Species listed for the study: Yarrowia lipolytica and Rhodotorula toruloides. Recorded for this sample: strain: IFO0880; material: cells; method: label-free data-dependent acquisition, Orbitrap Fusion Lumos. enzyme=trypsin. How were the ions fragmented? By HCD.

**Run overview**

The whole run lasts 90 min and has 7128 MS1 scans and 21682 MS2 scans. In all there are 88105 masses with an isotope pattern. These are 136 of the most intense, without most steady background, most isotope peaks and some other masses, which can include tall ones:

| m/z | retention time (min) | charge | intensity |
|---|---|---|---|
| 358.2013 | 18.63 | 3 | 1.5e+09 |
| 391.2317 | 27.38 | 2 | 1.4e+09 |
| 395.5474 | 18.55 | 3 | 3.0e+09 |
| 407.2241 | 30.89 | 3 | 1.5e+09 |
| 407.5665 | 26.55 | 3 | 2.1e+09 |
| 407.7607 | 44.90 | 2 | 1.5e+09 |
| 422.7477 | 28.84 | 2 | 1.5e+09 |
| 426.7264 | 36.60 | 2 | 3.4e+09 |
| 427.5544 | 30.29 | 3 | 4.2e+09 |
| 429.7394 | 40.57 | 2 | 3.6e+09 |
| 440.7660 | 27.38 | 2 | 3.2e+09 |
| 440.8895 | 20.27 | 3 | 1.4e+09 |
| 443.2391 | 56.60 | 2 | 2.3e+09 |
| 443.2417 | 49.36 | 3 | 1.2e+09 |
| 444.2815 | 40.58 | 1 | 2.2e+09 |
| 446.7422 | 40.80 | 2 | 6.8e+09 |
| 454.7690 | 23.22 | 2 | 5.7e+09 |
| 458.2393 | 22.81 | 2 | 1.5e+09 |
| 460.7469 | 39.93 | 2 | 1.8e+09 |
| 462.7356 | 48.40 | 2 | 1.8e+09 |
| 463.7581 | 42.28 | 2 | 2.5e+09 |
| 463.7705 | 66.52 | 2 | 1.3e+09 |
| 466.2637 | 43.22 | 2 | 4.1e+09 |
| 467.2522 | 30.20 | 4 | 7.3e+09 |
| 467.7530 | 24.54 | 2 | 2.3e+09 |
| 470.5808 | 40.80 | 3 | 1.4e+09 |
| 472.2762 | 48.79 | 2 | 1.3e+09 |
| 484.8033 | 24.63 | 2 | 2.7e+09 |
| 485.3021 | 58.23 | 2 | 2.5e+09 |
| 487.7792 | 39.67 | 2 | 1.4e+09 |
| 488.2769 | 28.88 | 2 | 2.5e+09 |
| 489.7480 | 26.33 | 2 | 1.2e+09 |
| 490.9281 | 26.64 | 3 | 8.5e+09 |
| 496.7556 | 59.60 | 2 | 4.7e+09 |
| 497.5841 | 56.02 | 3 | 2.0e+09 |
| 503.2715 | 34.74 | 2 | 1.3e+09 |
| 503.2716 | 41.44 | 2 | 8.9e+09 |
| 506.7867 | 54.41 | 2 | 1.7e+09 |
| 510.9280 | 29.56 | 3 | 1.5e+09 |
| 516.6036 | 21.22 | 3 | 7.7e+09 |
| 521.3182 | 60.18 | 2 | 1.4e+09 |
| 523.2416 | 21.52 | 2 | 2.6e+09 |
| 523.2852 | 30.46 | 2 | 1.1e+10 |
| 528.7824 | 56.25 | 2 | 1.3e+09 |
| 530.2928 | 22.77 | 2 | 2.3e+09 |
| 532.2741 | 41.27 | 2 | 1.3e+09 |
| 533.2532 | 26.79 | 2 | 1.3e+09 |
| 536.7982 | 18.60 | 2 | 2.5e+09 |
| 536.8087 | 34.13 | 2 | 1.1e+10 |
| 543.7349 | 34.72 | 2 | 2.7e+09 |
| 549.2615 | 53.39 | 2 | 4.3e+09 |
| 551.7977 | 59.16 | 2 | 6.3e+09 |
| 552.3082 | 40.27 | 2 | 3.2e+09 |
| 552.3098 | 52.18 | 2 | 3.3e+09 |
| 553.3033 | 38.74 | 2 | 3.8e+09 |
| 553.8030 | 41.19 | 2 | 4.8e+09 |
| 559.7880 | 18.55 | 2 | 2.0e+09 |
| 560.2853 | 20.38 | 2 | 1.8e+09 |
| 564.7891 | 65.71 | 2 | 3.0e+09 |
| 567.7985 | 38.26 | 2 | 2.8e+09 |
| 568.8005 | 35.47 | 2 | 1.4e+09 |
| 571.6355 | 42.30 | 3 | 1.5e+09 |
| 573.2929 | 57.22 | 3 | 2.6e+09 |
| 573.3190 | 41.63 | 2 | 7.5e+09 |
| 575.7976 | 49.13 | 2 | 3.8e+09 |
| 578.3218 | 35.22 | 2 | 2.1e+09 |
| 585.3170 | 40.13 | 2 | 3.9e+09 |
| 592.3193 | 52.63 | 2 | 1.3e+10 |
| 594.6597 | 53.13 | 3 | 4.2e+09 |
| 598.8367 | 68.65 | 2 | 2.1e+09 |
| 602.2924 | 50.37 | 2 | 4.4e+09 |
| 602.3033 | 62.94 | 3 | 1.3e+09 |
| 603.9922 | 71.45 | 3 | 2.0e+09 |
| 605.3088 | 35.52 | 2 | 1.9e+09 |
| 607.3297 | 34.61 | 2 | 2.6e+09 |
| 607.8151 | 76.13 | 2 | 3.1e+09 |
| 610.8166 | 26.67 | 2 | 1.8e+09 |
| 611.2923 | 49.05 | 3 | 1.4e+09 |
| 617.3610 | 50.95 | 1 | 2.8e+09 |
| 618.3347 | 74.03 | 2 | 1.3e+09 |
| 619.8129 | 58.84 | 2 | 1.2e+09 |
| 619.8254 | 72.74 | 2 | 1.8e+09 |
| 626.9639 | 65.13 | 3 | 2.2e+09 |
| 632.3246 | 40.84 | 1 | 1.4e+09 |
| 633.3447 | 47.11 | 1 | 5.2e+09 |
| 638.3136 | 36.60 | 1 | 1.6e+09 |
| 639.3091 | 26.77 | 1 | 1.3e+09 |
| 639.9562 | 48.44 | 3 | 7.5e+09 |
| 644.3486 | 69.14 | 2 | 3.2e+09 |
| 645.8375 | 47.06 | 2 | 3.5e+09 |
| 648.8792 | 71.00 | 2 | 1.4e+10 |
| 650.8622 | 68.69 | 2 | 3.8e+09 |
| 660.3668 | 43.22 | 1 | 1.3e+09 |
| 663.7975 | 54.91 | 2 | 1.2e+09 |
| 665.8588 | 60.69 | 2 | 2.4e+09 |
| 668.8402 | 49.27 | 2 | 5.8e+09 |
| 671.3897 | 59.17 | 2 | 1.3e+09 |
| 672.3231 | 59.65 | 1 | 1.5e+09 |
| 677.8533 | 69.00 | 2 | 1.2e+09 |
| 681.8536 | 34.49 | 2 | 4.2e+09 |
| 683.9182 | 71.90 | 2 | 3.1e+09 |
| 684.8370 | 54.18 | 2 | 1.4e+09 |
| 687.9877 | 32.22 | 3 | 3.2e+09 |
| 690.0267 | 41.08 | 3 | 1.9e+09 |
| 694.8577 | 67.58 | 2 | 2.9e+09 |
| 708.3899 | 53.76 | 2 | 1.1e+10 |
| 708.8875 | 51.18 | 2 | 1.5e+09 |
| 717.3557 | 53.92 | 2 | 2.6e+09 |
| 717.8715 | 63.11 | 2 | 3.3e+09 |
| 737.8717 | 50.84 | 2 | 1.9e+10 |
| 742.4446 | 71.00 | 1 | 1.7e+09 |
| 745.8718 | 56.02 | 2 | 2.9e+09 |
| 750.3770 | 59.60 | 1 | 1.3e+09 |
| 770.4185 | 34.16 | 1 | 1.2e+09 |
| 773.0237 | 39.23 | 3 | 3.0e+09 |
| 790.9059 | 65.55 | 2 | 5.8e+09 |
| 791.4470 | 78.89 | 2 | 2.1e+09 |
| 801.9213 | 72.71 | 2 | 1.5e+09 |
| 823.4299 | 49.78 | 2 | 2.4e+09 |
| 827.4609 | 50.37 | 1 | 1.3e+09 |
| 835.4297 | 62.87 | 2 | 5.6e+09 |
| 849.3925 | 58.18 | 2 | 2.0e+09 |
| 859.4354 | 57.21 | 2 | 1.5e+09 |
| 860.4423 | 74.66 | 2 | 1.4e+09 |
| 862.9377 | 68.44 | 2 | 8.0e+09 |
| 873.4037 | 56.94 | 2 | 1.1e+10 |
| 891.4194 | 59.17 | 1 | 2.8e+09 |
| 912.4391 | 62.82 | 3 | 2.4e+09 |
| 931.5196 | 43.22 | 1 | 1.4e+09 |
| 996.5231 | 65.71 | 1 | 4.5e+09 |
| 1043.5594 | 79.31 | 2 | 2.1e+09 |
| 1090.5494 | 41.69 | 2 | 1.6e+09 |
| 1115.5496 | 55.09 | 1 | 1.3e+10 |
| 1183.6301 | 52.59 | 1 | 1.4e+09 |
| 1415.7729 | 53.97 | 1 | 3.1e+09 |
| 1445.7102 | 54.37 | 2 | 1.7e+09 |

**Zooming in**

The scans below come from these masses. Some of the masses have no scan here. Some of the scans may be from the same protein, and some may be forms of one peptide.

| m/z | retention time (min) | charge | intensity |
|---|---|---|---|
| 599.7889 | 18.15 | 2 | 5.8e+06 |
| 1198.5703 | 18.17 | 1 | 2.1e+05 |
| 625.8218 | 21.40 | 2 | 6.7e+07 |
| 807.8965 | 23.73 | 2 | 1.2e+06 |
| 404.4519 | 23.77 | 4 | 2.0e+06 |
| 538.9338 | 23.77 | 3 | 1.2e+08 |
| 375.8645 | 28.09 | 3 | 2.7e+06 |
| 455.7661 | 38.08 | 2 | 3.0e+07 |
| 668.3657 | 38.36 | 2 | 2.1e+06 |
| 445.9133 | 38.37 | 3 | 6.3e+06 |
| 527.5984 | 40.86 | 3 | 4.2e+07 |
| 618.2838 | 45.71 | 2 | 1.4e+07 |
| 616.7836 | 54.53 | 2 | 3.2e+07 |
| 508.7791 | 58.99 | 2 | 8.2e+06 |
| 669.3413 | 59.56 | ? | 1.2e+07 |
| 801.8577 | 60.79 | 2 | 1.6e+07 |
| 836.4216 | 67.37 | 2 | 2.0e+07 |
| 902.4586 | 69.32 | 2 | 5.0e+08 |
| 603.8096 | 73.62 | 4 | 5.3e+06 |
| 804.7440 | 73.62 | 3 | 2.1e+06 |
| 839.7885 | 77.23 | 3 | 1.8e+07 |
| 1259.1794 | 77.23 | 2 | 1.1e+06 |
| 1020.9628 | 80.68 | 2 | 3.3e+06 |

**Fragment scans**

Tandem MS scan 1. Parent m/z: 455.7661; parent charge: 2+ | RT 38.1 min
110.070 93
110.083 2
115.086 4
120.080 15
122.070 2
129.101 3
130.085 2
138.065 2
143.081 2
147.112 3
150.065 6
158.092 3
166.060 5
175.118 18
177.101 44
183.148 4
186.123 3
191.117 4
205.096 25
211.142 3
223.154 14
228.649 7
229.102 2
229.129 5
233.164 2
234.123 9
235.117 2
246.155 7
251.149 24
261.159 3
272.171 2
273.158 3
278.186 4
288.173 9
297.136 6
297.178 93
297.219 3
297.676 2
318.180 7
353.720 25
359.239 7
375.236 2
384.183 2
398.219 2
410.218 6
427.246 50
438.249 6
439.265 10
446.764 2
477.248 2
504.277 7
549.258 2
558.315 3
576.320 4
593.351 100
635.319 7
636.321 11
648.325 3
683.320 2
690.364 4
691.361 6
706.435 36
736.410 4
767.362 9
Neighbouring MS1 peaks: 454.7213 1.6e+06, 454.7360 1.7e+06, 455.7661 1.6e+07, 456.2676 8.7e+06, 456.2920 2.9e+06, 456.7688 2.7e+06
Assignments:
* 110.070 = imm(H)
* 120.080 = imm(F)
* 158.092 = y1-NH3
* 175.118 = y1
* 177.101 = a2
* 183.148 = int(PI-CO)
* 205.096 = b2
* 211.142 = int(PI)
* 223.154 = int(LH-CO)
* 228.649 = y4++
* 229.129 = y2-NH3
* 233.164 = int(FL-CO)
* 235.117 = int(HP)
* 246.155 = y2
* 251.149 = int(LH)
* 261.159 = int(FL)
* 297.178 = y5++
* 318.180 = b3
* 353.720 = y6++
* 359.239 = y3
* 398.219 = int(FLH)
* 439.265 = y4-NH3
* 446.764 = prec-H2O++
* 576.320 = y5-NH3
* 593.351 = y5
* 706.435 = y6
* 736.410 = b7
Sequences that fit:
1. GFLHPIAR (prob. 90%)
From: Peptidase family M1-domain containing protein (AAT19DRAFT_11011, A0A2S9ZYN5)

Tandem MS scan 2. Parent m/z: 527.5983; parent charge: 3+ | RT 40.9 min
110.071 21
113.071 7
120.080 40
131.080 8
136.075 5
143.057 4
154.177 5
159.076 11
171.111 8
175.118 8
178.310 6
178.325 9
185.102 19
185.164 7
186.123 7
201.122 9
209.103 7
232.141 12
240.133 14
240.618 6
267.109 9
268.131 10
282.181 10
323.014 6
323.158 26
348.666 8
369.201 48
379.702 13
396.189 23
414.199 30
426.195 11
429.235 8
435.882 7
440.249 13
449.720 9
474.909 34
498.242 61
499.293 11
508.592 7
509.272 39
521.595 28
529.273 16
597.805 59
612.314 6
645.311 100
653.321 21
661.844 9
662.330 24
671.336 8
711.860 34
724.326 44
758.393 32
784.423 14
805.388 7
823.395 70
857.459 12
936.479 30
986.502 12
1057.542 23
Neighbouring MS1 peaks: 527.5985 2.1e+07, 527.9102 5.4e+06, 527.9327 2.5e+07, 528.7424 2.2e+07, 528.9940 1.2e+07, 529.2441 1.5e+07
Assignments:
* 110.071 = imm(H)
* 120.080 = imm(F)
* 131.080 = a2
* 159.076 = b2
* 175.118 = y1
* 185.102 = y3++
* 201.122 = int(TV)
* 209.103 = int(HA)
* 232.141 = y2
* 240.133 = b3-H2O
* 240.618 = y4-H2O++
* 267.109 = int(EH)
* 323.158 = y5++
* 369.201 = y3
* 379.702 = y6++
* 429.235 = y7++
* 474.909 = y12+++
* 498.242 = y4
* 508.592 = y13+++
* 521.595 = prec-H2O+++
* 529.273 = y9++
* 597.805 = y10++
* 645.311 = y5
* 653.321 = y11-H2O++
* 662.330 = y11++
* 711.860 = y12++
* 724.326 = b7
* 758.393 = y6
* 805.388 = b8-H2O
* 823.395 = b8
* 857.459 = y7
* 936.479 = b9
* 986.502 = y8
* 1057.542 = y9
Sequences that fit:
1. GTVEHAEVLFEHGR (prob. 99%)
From: RRM domain-containing protein (AAT19DRAFT_12053, A0A2T0AF58)

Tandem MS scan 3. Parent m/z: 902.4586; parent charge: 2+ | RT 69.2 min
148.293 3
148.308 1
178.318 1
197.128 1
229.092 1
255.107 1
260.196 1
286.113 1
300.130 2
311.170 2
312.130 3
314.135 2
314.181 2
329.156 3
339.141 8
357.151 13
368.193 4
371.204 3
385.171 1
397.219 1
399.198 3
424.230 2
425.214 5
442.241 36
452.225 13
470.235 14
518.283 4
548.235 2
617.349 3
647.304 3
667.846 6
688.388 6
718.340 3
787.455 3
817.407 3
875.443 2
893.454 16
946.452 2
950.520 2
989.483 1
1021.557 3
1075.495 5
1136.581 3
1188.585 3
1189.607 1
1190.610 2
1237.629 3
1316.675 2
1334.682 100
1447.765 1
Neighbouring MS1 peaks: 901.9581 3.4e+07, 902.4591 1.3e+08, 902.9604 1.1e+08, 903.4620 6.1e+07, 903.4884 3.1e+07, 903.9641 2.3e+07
Assignments:
* 229.092 = int(GGGG)
* 260.196 = y2
* 300.130 = b5
* 314.135 = int(PTD)
* 329.156 = a6
* 339.141 = b6-H2O
* 357.151 = b6
* 385.171 = int(PTDA)
* 442.241 = a7
* 452.225 = b7-H2O
* 470.235 = b7
* 518.283 = y4
* 548.235 = int(PTDAY)
* 617.349 = y5
* 647.304 = int(PTDAYV)
* 667.846 = y12++
* 688.388 = y6
* 787.455 = y7
* 893.454 = prec-H2O++
* 950.520 = y8
* 1021.557 = y9
* 1136.581 = y10
* 1237.629 = y11
* 1316.675 = y12-H2O
* 1334.682 = y12
* 1447.765 = y13
Sequences that fit:
1. AGGGGGIPTDAYVAVEEIK (prob. 99%)
From: RHTO0S26e00892g1_1 (RHTO0S_26e00892g, A0A061BHF4)

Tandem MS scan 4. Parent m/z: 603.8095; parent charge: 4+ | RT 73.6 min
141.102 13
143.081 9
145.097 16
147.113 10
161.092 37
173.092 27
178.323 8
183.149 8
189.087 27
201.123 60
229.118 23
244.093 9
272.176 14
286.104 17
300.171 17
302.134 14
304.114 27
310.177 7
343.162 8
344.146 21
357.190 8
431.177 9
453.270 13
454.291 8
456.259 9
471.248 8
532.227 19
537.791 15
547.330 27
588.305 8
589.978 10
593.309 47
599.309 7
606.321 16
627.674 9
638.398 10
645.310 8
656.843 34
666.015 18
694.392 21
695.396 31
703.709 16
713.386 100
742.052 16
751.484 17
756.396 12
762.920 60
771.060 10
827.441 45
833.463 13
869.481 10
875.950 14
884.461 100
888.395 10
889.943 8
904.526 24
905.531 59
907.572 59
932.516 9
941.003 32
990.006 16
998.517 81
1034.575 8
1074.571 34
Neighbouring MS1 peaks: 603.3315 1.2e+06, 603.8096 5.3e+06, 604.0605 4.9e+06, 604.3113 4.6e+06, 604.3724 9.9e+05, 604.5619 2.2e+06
Assignments:
* 147.113 = y1
* 161.092 = a2
* 189.087 = b2
* 201.123 = int(DI-CO)
* 229.118 = int(DI)
* 244.093 = int(NE)
* 286.104 = b3-H2O
* 304.114 = b3
* 310.177 = y2
* 343.162 = int(DIN)
* 344.146 = int(DID)
* 431.177 = int(SDID)
* 532.227 = b5
* 537.791 = y8++
* 589.978 = y14+++
* 593.309 = y4
* 599.309 = prec-H2O++++
* 606.321 = y9++
* 627.674 = y15+++
* 645.310 = b6
* 656.843 = y10++
* 666.015 = y16+++
* 703.709 = y17+++
* 713.386 = y11++
* 742.052 = y18+++
* 762.920 = y12++
* 771.060 = y19+++
* 827.441 = y13++
* 875.950 = y14-NH3++
* 884.461 = y14++
* 888.395 = b8
* 941.003 = y15++
* 990.006 = y16-NH3++
* 998.517 = y16++
* 1074.571 = y8
Sequences that fit:
1. TSDIDINEVITHPIRDPWYK (prob. 99%)
From: Proteophosphoglycan ppg4 (FGENESH: predicted gene_1.33, A0A0K3C695)

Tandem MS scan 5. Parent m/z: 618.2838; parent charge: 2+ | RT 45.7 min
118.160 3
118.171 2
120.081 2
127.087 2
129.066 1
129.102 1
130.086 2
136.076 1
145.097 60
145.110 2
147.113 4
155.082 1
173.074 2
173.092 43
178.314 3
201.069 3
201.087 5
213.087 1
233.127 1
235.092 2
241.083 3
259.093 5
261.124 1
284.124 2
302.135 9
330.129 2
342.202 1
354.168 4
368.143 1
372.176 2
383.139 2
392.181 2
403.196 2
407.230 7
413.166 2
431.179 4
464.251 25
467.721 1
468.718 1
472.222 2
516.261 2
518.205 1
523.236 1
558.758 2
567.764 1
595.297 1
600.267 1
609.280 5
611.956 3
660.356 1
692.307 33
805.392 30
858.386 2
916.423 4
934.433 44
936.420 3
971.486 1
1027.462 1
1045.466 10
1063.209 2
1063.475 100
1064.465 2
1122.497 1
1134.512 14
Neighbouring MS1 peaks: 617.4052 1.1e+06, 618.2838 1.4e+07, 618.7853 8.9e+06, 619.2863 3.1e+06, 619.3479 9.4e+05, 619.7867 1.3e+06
Assignments:
* 129.102 = y1-H2O
* 130.086 = y1-NH3
* 136.076 = imm(Y)
* 145.097 = a2
* 147.113 = y1
* 155.082 = b2-H2O
* 173.092 = b2
* 201.087 = int(AE)
* 233.127 = int(PY-CO)
* 241.083 = int(EE-H2O)
* 259.093 = int(EE)
* 261.124 = int(PY)
* 284.124 = b3-H2O
* 302.135 = b3
* 330.129 = int(AEE)
* 354.168 = int(EEL-H2O)
* 372.176 = int(EEL)
* 383.139 = int(C(nem)GP)
* 403.196 = y6++
* 407.230 = y3
* 413.166 = b4-H2O
* 431.179 = b4
* 464.251 = y4
* 467.721 = y7++
* 523.236 = y8-H2O++
* 558.758 = y9-H2O++
* 567.764 = y9++
* 609.280 = prec-H2O++
* 692.307 = y5
* 805.392 = y6
* 916.423 = y7-H2O
* 934.433 = y7
* 1045.466 = y8-H2O
* 1063.475 = y8
* 1134.512 = y9
Sequences that fit:
1. TAEELC(nem)GPYK (prob. 99%)
From: Peptidase family M1-domain containing protein (AAT19DRAFT_11011, A0A2S9ZYN5)

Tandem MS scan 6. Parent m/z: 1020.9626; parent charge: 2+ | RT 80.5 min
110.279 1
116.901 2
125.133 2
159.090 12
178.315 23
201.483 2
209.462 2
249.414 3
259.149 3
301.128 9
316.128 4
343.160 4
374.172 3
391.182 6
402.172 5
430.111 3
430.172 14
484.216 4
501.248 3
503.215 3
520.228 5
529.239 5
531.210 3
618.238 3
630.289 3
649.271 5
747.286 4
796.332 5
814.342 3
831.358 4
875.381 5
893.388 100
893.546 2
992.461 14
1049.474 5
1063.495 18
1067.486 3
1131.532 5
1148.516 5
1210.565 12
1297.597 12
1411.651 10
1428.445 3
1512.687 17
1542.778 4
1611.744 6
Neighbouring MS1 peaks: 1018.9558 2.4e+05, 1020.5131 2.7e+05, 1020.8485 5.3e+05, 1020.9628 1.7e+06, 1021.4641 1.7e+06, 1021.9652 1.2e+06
Assignments:
* 159.090 = imm(W)
* 301.128 = b3
* 316.128 = int(WE)
* 374.172 = int(PFE)
* 391.182 = y3
* 430.172 = b4
* 501.248 = a5
* 503.215 = int(PFEE)
* 520.228 = y4
* 529.239 = b5
* 618.238 = int(PFEED)
* 630.289 = b6
* 649.271 = y5
* 747.286 = int(PFEEDE)
* 796.332 = y6
* 814.342 = b8-NH3
* 831.358 = b8
* 875.381 = y7-H2O
* 893.388 = y7
* 992.461 = y8
* 1049.474 = b10
* 1063.495 = y9
* 1131.532 = b11-NH3
* 1148.516 = b11
* 1210.565 = y10
* 1297.597 = y11
* 1411.651 = y12
* 1512.687 = y13
* 1611.744 = y14
Sequences that fit:
1. GGWEVTNSFAVPFEEDEK (prob. 99%)
From: RHTO0S26e00892g1_1 (RHTO0S_26e00892g, A0A061BHF4)

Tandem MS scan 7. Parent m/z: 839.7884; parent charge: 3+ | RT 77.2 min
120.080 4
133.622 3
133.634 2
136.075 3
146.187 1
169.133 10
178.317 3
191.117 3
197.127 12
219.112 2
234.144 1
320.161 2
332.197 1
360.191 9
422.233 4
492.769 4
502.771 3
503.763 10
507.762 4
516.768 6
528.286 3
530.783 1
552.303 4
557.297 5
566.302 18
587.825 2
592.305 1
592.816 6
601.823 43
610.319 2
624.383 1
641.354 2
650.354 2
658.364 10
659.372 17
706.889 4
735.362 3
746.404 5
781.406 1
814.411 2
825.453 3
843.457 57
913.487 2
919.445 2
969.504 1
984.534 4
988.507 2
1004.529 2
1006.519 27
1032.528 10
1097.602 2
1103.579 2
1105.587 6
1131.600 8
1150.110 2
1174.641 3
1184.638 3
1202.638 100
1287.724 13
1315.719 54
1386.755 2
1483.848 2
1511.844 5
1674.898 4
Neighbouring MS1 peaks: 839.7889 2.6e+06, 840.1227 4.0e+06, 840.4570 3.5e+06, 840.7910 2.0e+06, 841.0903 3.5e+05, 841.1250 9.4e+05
Assignments:
* 120.080 = imm(F)
* 136.075 = imm(Y)
* 169.133 = int(PV-CO)
* 191.117 = a2
* 197.127 = int(PV)
* 219.112 = b2
* 234.144 = y2
* 320.161 = b3
* 360.191 = int(PVY)
* 422.233 = y9++
* 503.763 = y10++
* 507.762 = b9-H2O++
* 516.768 = b9++
* 557.297 = b10-H2O++
* 566.302 = b10++
* 592.816 = b11-H2O++
* 601.823 = b11++
* 641.354 = y7-H2O
* 658.364 = b12++
* 659.372 = y7
* 706.889 = b13++
* 735.362 = b6
* 746.404 = y8
* 814.411 = b7-H2O
* 825.453 = y9-H2O
* 843.457 = y9
* 919.445 = b8
* 988.507 = y10-H2O
* 1004.529 = a9
* 1006.519 = y10
* 1032.528 = b9
* 1105.587 = y11
* 1131.600 = b10
* 1174.641 = a11
* 1202.638 = b11
* 1287.724 = a12
* 1315.719 = b12
* 1386.755 = y14
* 1483.848 = a14
* 1511.844 = b14
* 1674.898 = b15
Sequences that fit:
1. AFTMQRPSIVALPVYPSPGGTLSK (prob. 99%)
From: Proteophosphoglycan ppg4 (FGENESH: predicted gene_1.33, A0A0K3C695)

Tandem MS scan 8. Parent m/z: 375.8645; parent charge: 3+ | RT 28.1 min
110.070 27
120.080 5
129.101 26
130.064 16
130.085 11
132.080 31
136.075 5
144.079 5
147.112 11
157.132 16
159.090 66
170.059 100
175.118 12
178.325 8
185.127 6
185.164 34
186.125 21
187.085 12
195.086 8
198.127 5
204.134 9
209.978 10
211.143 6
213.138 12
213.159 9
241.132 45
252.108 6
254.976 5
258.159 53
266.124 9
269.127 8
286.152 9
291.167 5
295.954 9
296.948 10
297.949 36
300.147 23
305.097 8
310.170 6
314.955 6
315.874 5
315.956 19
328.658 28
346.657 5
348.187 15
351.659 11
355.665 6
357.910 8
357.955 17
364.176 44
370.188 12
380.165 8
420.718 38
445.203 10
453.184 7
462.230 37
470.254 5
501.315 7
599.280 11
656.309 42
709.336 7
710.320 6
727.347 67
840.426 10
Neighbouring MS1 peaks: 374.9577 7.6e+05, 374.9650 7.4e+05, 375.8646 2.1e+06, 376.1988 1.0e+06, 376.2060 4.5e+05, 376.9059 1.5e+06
Assignments:
* 110.070 = imm(H)
* 129.101 = y1-H2O
* 130.085 = y1-NH3
* 147.112 = y1
* 157.132 = int(LA-CO)
* 159.090 = imm(W)
* 185.127 = int(LA)
* 185.164 = int(VL-CO)
* 195.086 = int(GH)
* 204.134 = y2
* 213.159 = int(VL)
* 252.108 = int(HN)
* 258.159 = a2
* 266.124 = int(AGH)
* 286.152 = b2
* 291.167 = y3
* 300.147 = y6++
* 328.658 = y7++
* 348.187 = y4
* 355.665 = y8-NH3++
* 364.176 = y8++
* 370.188 = prec-NH3+++
* 380.165 = int(AGHN)
* 420.718 = y9++
* 445.203 = y5-NH3
* 462.230 = y5
* 470.254 = y10++
* 656.309 = y7
* 709.336 = y8-H2O
* 710.320 = y8-NH3
* 727.347 = y8
* 840.426 = y9
Sequences that fit:
1. WVLAGHNGSGK (prob. 99%)
From: P-loop containing nucleoside triphosphate hydrolase protein (FGENESH: predicted gene_9.292, A0A0K3CKU9)

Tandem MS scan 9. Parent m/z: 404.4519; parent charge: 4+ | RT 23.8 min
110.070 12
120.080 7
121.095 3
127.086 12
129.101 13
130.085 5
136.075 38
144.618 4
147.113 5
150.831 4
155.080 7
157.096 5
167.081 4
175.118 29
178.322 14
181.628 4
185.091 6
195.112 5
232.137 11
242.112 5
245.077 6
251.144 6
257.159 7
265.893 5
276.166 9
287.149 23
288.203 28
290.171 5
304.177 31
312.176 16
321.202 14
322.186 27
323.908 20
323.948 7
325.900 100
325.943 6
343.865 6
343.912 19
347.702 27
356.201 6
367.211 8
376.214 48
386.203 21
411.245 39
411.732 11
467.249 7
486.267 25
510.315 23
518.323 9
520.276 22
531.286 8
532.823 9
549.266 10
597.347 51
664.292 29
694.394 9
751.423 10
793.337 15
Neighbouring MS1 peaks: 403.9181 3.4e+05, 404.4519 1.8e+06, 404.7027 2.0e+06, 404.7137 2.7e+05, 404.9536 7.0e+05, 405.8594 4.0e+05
Assignments:
* 110.070 = imm(H)
* 120.080 = b2-H2O++
* 127.086 = int(GP-CO)
* 136.075 = imm(Y)
* 155.080 = int(GP)
* 175.118 = y1
* 185.091 = b3-NH3++
* 232.137 = y6+++
* 242.112 = int(GPS)
* 245.077 = int(DE)
* 251.144 = y7+++
* 257.159 = b2
* 290.171 = y5-H2O++
* 312.176 = y2
* 347.702 = y6++
* 367.211 = y7-H2O++
* 376.214 = y7++
* 386.203 = b3
* 411.245 = y3
* 411.732 = y8++
* 467.249 = y9-H2O++
* 510.315 = y4
* 549.266 = b4
* 597.347 = y5
* 664.292 = b5
* 694.394 = y6
* 751.423 = y7
* 793.337 = b6
Sequences that fit:
1. KQEYDEAGPSVVHR (prob. 99%)
From: Actin (ACT1, A0A061B6H5)

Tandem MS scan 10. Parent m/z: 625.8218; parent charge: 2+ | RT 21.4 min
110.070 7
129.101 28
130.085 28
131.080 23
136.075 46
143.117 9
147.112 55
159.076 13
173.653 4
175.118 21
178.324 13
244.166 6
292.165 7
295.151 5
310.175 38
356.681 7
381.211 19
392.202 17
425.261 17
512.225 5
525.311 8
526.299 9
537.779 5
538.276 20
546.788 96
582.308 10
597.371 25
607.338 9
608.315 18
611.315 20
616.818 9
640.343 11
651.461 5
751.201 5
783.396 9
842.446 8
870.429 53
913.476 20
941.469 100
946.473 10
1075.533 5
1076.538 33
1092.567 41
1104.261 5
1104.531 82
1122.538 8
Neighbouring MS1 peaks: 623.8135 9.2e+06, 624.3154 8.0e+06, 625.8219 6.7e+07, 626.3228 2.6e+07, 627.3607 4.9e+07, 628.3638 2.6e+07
Assignments:
* 129.101 = y1-H2O
* 130.085 = y1-NH3
* 131.080 = a2
* 136.075 = imm(Y)
* 147.112 = y1
* 159.076 = b2
* 292.165 = y2-H2O
* 310.175 = y2
* 381.211 = y3
* 525.311 = b5
* 537.779 = y9-H2O++
* 538.276 = y9-NH3++
* 546.788 = y9++
* 582.308 = y10++
* 611.315 = y5
* 616.818 = prec-H2O++
* 640.343 = b6
* 870.429 = b8
* 913.476 = a9
* 941.469 = b9
* 1075.533 = y9-NH3
* 1076.538 = a10
* 1092.567 = y9
* 1104.531 = b10
Sequences that fit:
1. SAPIRDTEAYK (prob. 99%)
From: Mitochondrial import inner membrane translocase subunit TIM44 (RHTO0S_01e15258g, A0A061AEZ6)

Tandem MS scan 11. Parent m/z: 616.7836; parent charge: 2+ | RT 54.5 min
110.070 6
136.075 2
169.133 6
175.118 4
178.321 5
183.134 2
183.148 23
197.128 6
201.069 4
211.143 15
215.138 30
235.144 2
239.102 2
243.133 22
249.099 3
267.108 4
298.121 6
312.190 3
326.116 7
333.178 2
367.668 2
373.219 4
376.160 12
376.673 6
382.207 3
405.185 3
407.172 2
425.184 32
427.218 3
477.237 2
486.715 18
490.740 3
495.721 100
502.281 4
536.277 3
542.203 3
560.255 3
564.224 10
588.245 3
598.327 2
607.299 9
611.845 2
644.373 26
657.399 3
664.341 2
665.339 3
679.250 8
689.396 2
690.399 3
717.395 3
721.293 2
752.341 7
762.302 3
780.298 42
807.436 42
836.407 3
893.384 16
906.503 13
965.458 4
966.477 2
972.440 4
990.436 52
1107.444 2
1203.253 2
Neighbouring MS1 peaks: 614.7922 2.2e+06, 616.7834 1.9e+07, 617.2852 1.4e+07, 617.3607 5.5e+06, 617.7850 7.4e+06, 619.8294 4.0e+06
Assignments:
* 110.070 = imm(H)
* 136.075 = imm(Y)
* 183.148 = int(PL-CO)
* 211.143 = int(PL)
* 215.138 = a2
* 239.102 = y2
* 243.133 = b2
* 312.190 = a3
* 376.160 = y3
* 427.218 = int(PLTD)
* 486.715 = y9-H2O++
* 495.721 = y9++
* 564.224 = y5
* 679.250 = y6
* 780.298 = y7
* 893.384 = y8
* 990.436 = y9
Sequences that fit:
1. LEPLTDGMHGY (prob. 99%)
From: BY PROTMAP: gi|472588501|gb|EMS25973.1| glutamine synthetase [Rhodosporidium toruloides NP11] gi|647396293|emb|CDR38329.1| RHTO0S03e08306g1_1 [Rhodosporidium toruloides] (FGENESH: predicted gene_1.524, A0A0K3C755)

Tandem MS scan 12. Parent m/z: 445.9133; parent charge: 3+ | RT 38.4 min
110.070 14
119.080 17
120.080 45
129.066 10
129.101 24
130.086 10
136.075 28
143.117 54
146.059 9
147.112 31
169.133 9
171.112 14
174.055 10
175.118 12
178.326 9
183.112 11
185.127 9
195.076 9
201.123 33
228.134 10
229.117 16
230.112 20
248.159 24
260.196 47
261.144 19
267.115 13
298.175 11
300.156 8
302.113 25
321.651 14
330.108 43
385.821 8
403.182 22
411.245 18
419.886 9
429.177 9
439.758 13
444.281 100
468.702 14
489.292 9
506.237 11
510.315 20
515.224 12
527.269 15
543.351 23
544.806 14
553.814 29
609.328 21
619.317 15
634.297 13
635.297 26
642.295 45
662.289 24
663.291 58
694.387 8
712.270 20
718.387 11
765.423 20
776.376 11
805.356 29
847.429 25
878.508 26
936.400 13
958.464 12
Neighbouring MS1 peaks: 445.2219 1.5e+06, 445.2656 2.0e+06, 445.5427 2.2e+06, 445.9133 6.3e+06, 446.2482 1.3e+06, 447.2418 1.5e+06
Assignments:
* 129.101 = y1-H2O
* 130.086 = y1-NH3
* 136.075 = imm(Y)
* 147.112 = y1
* 230.112 = b2
* 260.196 = y2
* 439.758 = y7++
* 489.292 = y8++
* 506.237 = int(AYRD)
* 544.806 = y9-H2O++
* 553.814 = y9++
* 609.328 = y10-NH3++
* 694.387 = y5
* 765.423 = y6
* 878.508 = y7
Sequences that fit:
1. TQEVLAYRDIK (prob. 99%)
From: Mitochondrial import inner membrane translocase subunit TIM44 (RHTO0S_01e15258g, A0A061AEZ6)

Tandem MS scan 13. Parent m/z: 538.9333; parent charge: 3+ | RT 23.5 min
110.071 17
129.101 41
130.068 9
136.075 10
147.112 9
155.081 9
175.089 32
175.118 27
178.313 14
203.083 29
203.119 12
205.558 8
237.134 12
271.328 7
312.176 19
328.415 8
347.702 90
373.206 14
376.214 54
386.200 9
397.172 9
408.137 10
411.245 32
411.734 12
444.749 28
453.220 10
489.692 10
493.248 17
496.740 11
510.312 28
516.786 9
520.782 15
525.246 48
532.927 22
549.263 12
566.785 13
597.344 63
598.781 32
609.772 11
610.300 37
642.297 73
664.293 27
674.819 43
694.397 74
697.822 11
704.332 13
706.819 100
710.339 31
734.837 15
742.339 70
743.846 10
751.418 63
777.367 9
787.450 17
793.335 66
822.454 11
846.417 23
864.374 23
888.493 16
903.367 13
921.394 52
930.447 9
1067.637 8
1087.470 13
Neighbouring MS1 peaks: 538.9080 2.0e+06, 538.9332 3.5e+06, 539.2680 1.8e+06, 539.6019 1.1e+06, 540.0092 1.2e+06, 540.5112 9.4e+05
The same neutral mass as scan 9, in a different charge state and at about the same time. Shared peaks include that scan's y3, y4, y5, y6, y6++, y7, y7++ and y8++.
Assignments:
* 110.071 = imm(H)
* 136.075 = imm(Y)
* 155.081 = int(GP)
* 175.118 = y1
* 237.134 = int(VH)
* 312.176 = y2
* 347.702 = y6++
* 376.214 = y7++
* 386.200 = b3
* 397.172 = b6++
* 408.137 = int(EYD)
* 411.245 = y3
* 411.734 = y8++
* 510.312 = y4
* 525.246 = y10-NH3++
* 532.927 = prec-H2O+++
* 549.263 = b4
* 597.344 = y5
* 664.293 = b5
* 694.397 = y6
* 734.837 = y13-H2O++
* 743.846 = y13++
* 751.418 = y7
* 793.335 = b6
* 822.454 = y8
* 864.374 = b7
* 921.394 = b8
* 1087.470 = b10-H2O
Sequences that fit:
1. KQEYDEAGPSVVHR (prob. 99%)
From: Actin (ACT1, A0A061B6H5)

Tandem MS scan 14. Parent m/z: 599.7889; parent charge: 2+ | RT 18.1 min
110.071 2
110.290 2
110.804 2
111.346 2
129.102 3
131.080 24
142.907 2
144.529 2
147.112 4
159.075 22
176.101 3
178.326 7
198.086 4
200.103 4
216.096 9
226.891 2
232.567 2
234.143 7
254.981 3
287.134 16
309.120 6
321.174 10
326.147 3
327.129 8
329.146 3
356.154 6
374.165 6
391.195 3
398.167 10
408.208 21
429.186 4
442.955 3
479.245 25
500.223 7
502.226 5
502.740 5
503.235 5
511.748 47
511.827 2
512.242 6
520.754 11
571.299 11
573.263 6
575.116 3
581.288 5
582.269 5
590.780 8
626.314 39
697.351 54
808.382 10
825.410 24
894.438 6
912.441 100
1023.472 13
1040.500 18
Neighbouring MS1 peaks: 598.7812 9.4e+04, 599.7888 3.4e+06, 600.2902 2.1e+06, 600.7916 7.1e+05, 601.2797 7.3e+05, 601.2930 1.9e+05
Assignments:
* 129.102 = y1-H2O
* 131.080 = a2
* 147.112 = y1
* 159.075 = b2
* 198.086 = int(QS-H2O)
* 200.103 = int(AQ)
* 216.096 = int(QS)
* 234.143 = y2
* 287.134 = b3
* 321.174 = y3
* 356.154 = b4-H2O
* 374.165 = b4
* 408.208 = y4
* 479.245 = y5
* 502.226 = b5
* 511.748 = y10-H2O++
* 512.242 = y10-NH3++
* 520.754 = y10++
* 573.263 = b6
* 590.780 = prec-H2O++
* 626.314 = y6
* 697.351 = y7
* 808.382 = y8-NH3
* 825.410 = y8
* 894.438 = y9-H2O
* 912.441 = y9
* 1023.472 = y10-NH3
* 1040.500 = y10
Sequences that fit:
1. SAQSQAFASSSK (prob. 99%)
From: E3 ubiquitin-protein ligase (FGENESH: predicted gene_6.311, A0A0K3CEZ9)

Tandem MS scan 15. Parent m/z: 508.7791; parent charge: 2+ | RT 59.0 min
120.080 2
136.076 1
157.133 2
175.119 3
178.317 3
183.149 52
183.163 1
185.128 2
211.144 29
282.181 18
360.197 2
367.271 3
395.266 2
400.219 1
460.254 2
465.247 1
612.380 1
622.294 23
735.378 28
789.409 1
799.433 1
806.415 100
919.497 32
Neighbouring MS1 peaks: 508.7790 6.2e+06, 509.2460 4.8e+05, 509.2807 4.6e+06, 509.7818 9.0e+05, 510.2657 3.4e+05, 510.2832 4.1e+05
Assignments:
* 120.080 = imm(F)
* 157.133 = int(LA-CO)
* 175.119 = y1
* 183.149 = a2
* 185.128 = int(LA)
* 211.144 = b2
* 282.181 = b3
* 360.197 = y3
* 367.271 = a4
* 395.266 = b4
* 460.254 = y8++
* 622.294 = y5
* 735.378 = y6
* 806.415 = y7
* 919.497 = y8
Sequences that fit:
1. PLALDFNAR (prob. 99%)
From: RRM domain-containing protein (AAT19DRAFT_12053, A0A2T0AF58)

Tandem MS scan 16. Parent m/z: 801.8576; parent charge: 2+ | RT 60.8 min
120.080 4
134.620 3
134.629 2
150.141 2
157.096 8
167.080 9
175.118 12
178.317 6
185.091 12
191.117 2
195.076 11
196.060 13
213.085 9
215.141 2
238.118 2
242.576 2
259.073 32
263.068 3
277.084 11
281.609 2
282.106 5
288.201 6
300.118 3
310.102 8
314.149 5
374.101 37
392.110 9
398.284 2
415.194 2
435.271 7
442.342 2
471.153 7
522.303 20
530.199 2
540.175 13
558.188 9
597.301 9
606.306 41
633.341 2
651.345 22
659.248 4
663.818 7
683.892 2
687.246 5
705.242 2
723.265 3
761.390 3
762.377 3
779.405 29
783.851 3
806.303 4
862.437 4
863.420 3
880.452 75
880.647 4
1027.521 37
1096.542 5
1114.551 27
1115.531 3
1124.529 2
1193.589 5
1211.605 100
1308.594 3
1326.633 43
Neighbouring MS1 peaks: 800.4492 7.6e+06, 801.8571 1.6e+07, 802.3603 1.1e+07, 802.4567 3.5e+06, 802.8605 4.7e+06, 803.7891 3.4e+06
Assignments:
* 120.080 = imm(F)
* 157.096 = int(PS-CO)
* 167.080 = int(PS-H2O)
* 175.118 = y1
* 185.091 = int(PS)
* 213.085 = b2-CH4SO
* 259.073 = b2-H2O
* 263.068 = int(M(ox)D)
* 277.084 = b2
* 282.106 = int(DPS-H2O)
* 288.201 = y2
* 300.118 = int(DPS)
* 374.101 = b3-H2O
* 392.110 = b3
* 435.271 = y3
* 471.153 = b4-H2O
* 522.303 = y4
* 558.188 = b5-H2O
* 597.301 = y10-H2O++
* 606.306 = y10++
* 633.341 = y5-H2O
* 651.345 = y5
* 663.818 = y11++
* 723.265 = b6
* 761.390 = y6-H2O
* 762.377 = y6-NH3
* 779.405 = y6
* 806.303 = b7-H2O
* 862.437 = y7-H2O
* 863.420 = y7-NH3
* 880.452 = y7
* 1027.521 = y8
* 1096.542 = y9-H2O
* 1114.551 = y9
* 1193.589 = y10-H2O
* 1211.605 = y10
* 1326.633 = y11
Sequences that fit:
1. EM(ox)DPSFTQESFLR (prob. 99%)
From: Mitochondrial import inner membrane translocase subunit TIM44 (RHTO0S_01e15258g, A0A061AEZ6)

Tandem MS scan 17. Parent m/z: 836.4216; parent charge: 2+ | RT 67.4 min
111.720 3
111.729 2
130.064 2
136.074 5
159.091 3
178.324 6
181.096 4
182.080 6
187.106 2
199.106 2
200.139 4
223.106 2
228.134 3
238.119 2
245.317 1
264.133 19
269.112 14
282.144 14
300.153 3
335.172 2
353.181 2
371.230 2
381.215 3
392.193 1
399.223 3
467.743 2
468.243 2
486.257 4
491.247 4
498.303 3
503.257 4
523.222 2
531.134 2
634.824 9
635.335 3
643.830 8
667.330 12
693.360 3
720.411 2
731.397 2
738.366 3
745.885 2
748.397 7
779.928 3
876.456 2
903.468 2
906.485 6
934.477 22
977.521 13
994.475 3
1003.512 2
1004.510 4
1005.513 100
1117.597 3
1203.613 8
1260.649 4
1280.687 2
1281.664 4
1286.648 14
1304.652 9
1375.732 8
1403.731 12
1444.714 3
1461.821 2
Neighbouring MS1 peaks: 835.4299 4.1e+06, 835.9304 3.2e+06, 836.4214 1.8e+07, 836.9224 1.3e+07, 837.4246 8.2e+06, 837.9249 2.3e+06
Assignments:
* 136.074 = imm(Y)
* 159.091 = imm(W)
* 181.096 = int(PT-H2O)
* 182.080 = y1
* 187.106 = int(VS)
* 199.106 = int(PT)
* 269.112 = y2
* 282.144 = int(PTT-H2O)
* 300.153 = int(PTT)
* 399.223 = int(PTTV)
* 467.743 = b7++
* 486.257 = int(PTTVS)
* 498.303 = b4
* 503.257 = b8++
* 643.830 = b11-H2O++
* 667.330 = y6
* 693.360 = b12-H2O++
* 738.366 = y7
* 745.885 = b13++
* 748.397 = b6
* 906.485 = a7
* 934.477 = b7
* 977.521 = a8
* 1005.513 = b8
* 1203.613 = b10
* 1286.648 = b11-H2O
* 1304.652 = b11
* 1375.732 = a12
* 1403.731 = b12
Sequences that fit:
1. RLVESYWAPTTVSY (prob. 99%)
From: BY PROTMAP: gi|472588501|gb|EMS25973.1| glutamine synthetase [Rhodosporidium toruloides NP11] gi|647396293|emb|CDR38329.1| RHTO0S03e08306g1_1 [Rhodosporidium toruloides] (FGENESH: predicted gene_1.524, A0A0K3C755)

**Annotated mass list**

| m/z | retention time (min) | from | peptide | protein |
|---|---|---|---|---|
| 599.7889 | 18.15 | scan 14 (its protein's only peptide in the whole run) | SAQSQAFASSSK | E3 ubiquitin-protein ligase (A0A0K3CEZ9) (rests on one peptide) |
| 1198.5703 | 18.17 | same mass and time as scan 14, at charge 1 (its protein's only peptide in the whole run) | SAQSQAFASSSK | E3 ubiquitin-protein ligase (A0A0K3CEZ9) (rests on one peptide) |
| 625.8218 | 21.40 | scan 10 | SAPIRDTEAYK | Mitochondrial import inner membrane translocase subunit TIM44 (A0A061AEZ6) |
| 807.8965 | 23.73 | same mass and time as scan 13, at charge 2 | KQEYDEAGPSVVHR | ACT1 |
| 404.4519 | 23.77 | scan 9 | KQEYDEAGPSVVHR | ACT1 |
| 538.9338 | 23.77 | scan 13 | KQEYDEAGPSVVHR | ACT1 |
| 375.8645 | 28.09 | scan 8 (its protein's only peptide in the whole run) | WVLAGHNGSGK | P-loop containing nucleoside triphosphate hydrolase protein (A0A0K3CKU9) (rests on one peptide) |
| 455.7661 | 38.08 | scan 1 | GFLHPIAR | Peptidase family M1-domain containing protein (A0A2S9ZYN5) |
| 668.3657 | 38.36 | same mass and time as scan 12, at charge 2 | TQEVLAYRDIK | Mitochondrial import inner membrane translocase subunit TIM44 (A0A061AEZ6) |
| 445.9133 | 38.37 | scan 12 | TQEVLAYRDIK | Mitochondrial import inner membrane translocase subunit TIM44 (A0A061AEZ6) |
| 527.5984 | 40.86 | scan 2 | GTVEHAEVLFEHGR | RRM domain-containing protein (A0A2T0AF58) |
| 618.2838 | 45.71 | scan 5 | TAEELC(nem)GPYK | Peptidase family M1-domain containing protein (A0A2S9ZYN5) |
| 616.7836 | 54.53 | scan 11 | LEPLTDGMHGY | BY PROTMAP: gi|472588501|gb|EMS25973.1| glutamine synthetase [Rhodosporidium toruloides NP11] gi|647396293|emb|CDR38329.1| RHTO0S03e08306g1_1 [Rhodosporidium toruloides] (A0A0K3C755) |
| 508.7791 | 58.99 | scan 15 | PLALDFNAR | RRM domain-containing protein (A0A2T0AF58) |
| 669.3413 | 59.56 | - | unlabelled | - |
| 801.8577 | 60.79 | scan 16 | EM(ox)DPSFTQESFLR | Mitochondrial import inner membrane translocase subunit TIM44 (A0A061AEZ6) |
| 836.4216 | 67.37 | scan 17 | RLVESYWAPTTVSY | BY PROTMAP: gi|472588501|gb|EMS25973.1| glutamine synthetase [Rhodosporidium toruloides NP11] gi|647396293|emb|CDR38329.1| RHTO0S03e08306g1_1 [Rhodosporidium toruloides] (A0A0K3C755) |
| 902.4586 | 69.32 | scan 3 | AGGGGGIPTDAYVAVEEIK | RHTO0S26e00892g1_1 (A0A061BHF4) |
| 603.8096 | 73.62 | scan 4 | TSDIDINEVITHPIRDPWYK | Proteophosphoglycan ppg4 (A0A0K3C695) |
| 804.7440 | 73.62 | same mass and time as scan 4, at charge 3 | TSDIDINEVITHPIRDPWYK | Proteophosphoglycan ppg4 (A0A0K3C695) |
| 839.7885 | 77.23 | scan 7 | AFTMQRPSIVALPVYPSPGGTLSK | Proteophosphoglycan ppg4 (A0A0K3C695) |
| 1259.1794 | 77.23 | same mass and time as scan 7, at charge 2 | AFTMQRPSIVALPVYPSPGGTLSK | Proteophosphoglycan ppg4 (A0A0K3C695) |
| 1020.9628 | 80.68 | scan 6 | GGWEVTNSFAVPFEEDEK | RHTO0S26e00892g1_1 (A0A061BHF4) |

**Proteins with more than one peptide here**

- Scans 1 and 5: 2 peptides of Peptidase family M1-domain containing protein (AAT19DRAFT_11011, A0A2S9ZYN5). These scans cover residues 253-262 and 612-619 of its 636 residues.
- Scans 2 and 15: 2 peptides of RRM domain-containing protein (AAT19DRAFT_12053, A0A2T0AF58). These scans cover residues 435-448 and 479-487 of its 520 residues.
- Scans 3 and 6: 2 peptides of RHTO0S26e00892g1_1 (RHTO0S_26e00892g, A0A061BHF4). These scans cover residues 53-70 and 140-158 of its 370 residues.
- Scans 4 and 7: 2 peptides of Proteophosphoglycan ppg4 (FGENESH: predicted gene_1.33, A0A0K3C695). These scans cover residues 534-557 and 1025-1044 of its 1183 residues.
- Scans 10, 12 and 16: 3 peptides of Mitochondrial import inner membrane translocase subunit TIM44 (RHTO0S_01e15258g, A0A061AEZ6). These scans cover residues 180-190, 321-333 and 412-422 of its 468 residues.
- Scans 11 and 17: 2 peptides of BY PROTMAP: gi|472588501|gb|EMS25973.1| glutamine synthetase [Rhodosporidium toruloides NP11] gi|647396293|emb|CDR38329.1| RHTO0S03e08306g1_1 [Rhodosporidium toruloides] (FGENESH: predicted gene_1.524, A0A0K3C755). These scans cover residues 164-174 and 329-342 of its 478 residues.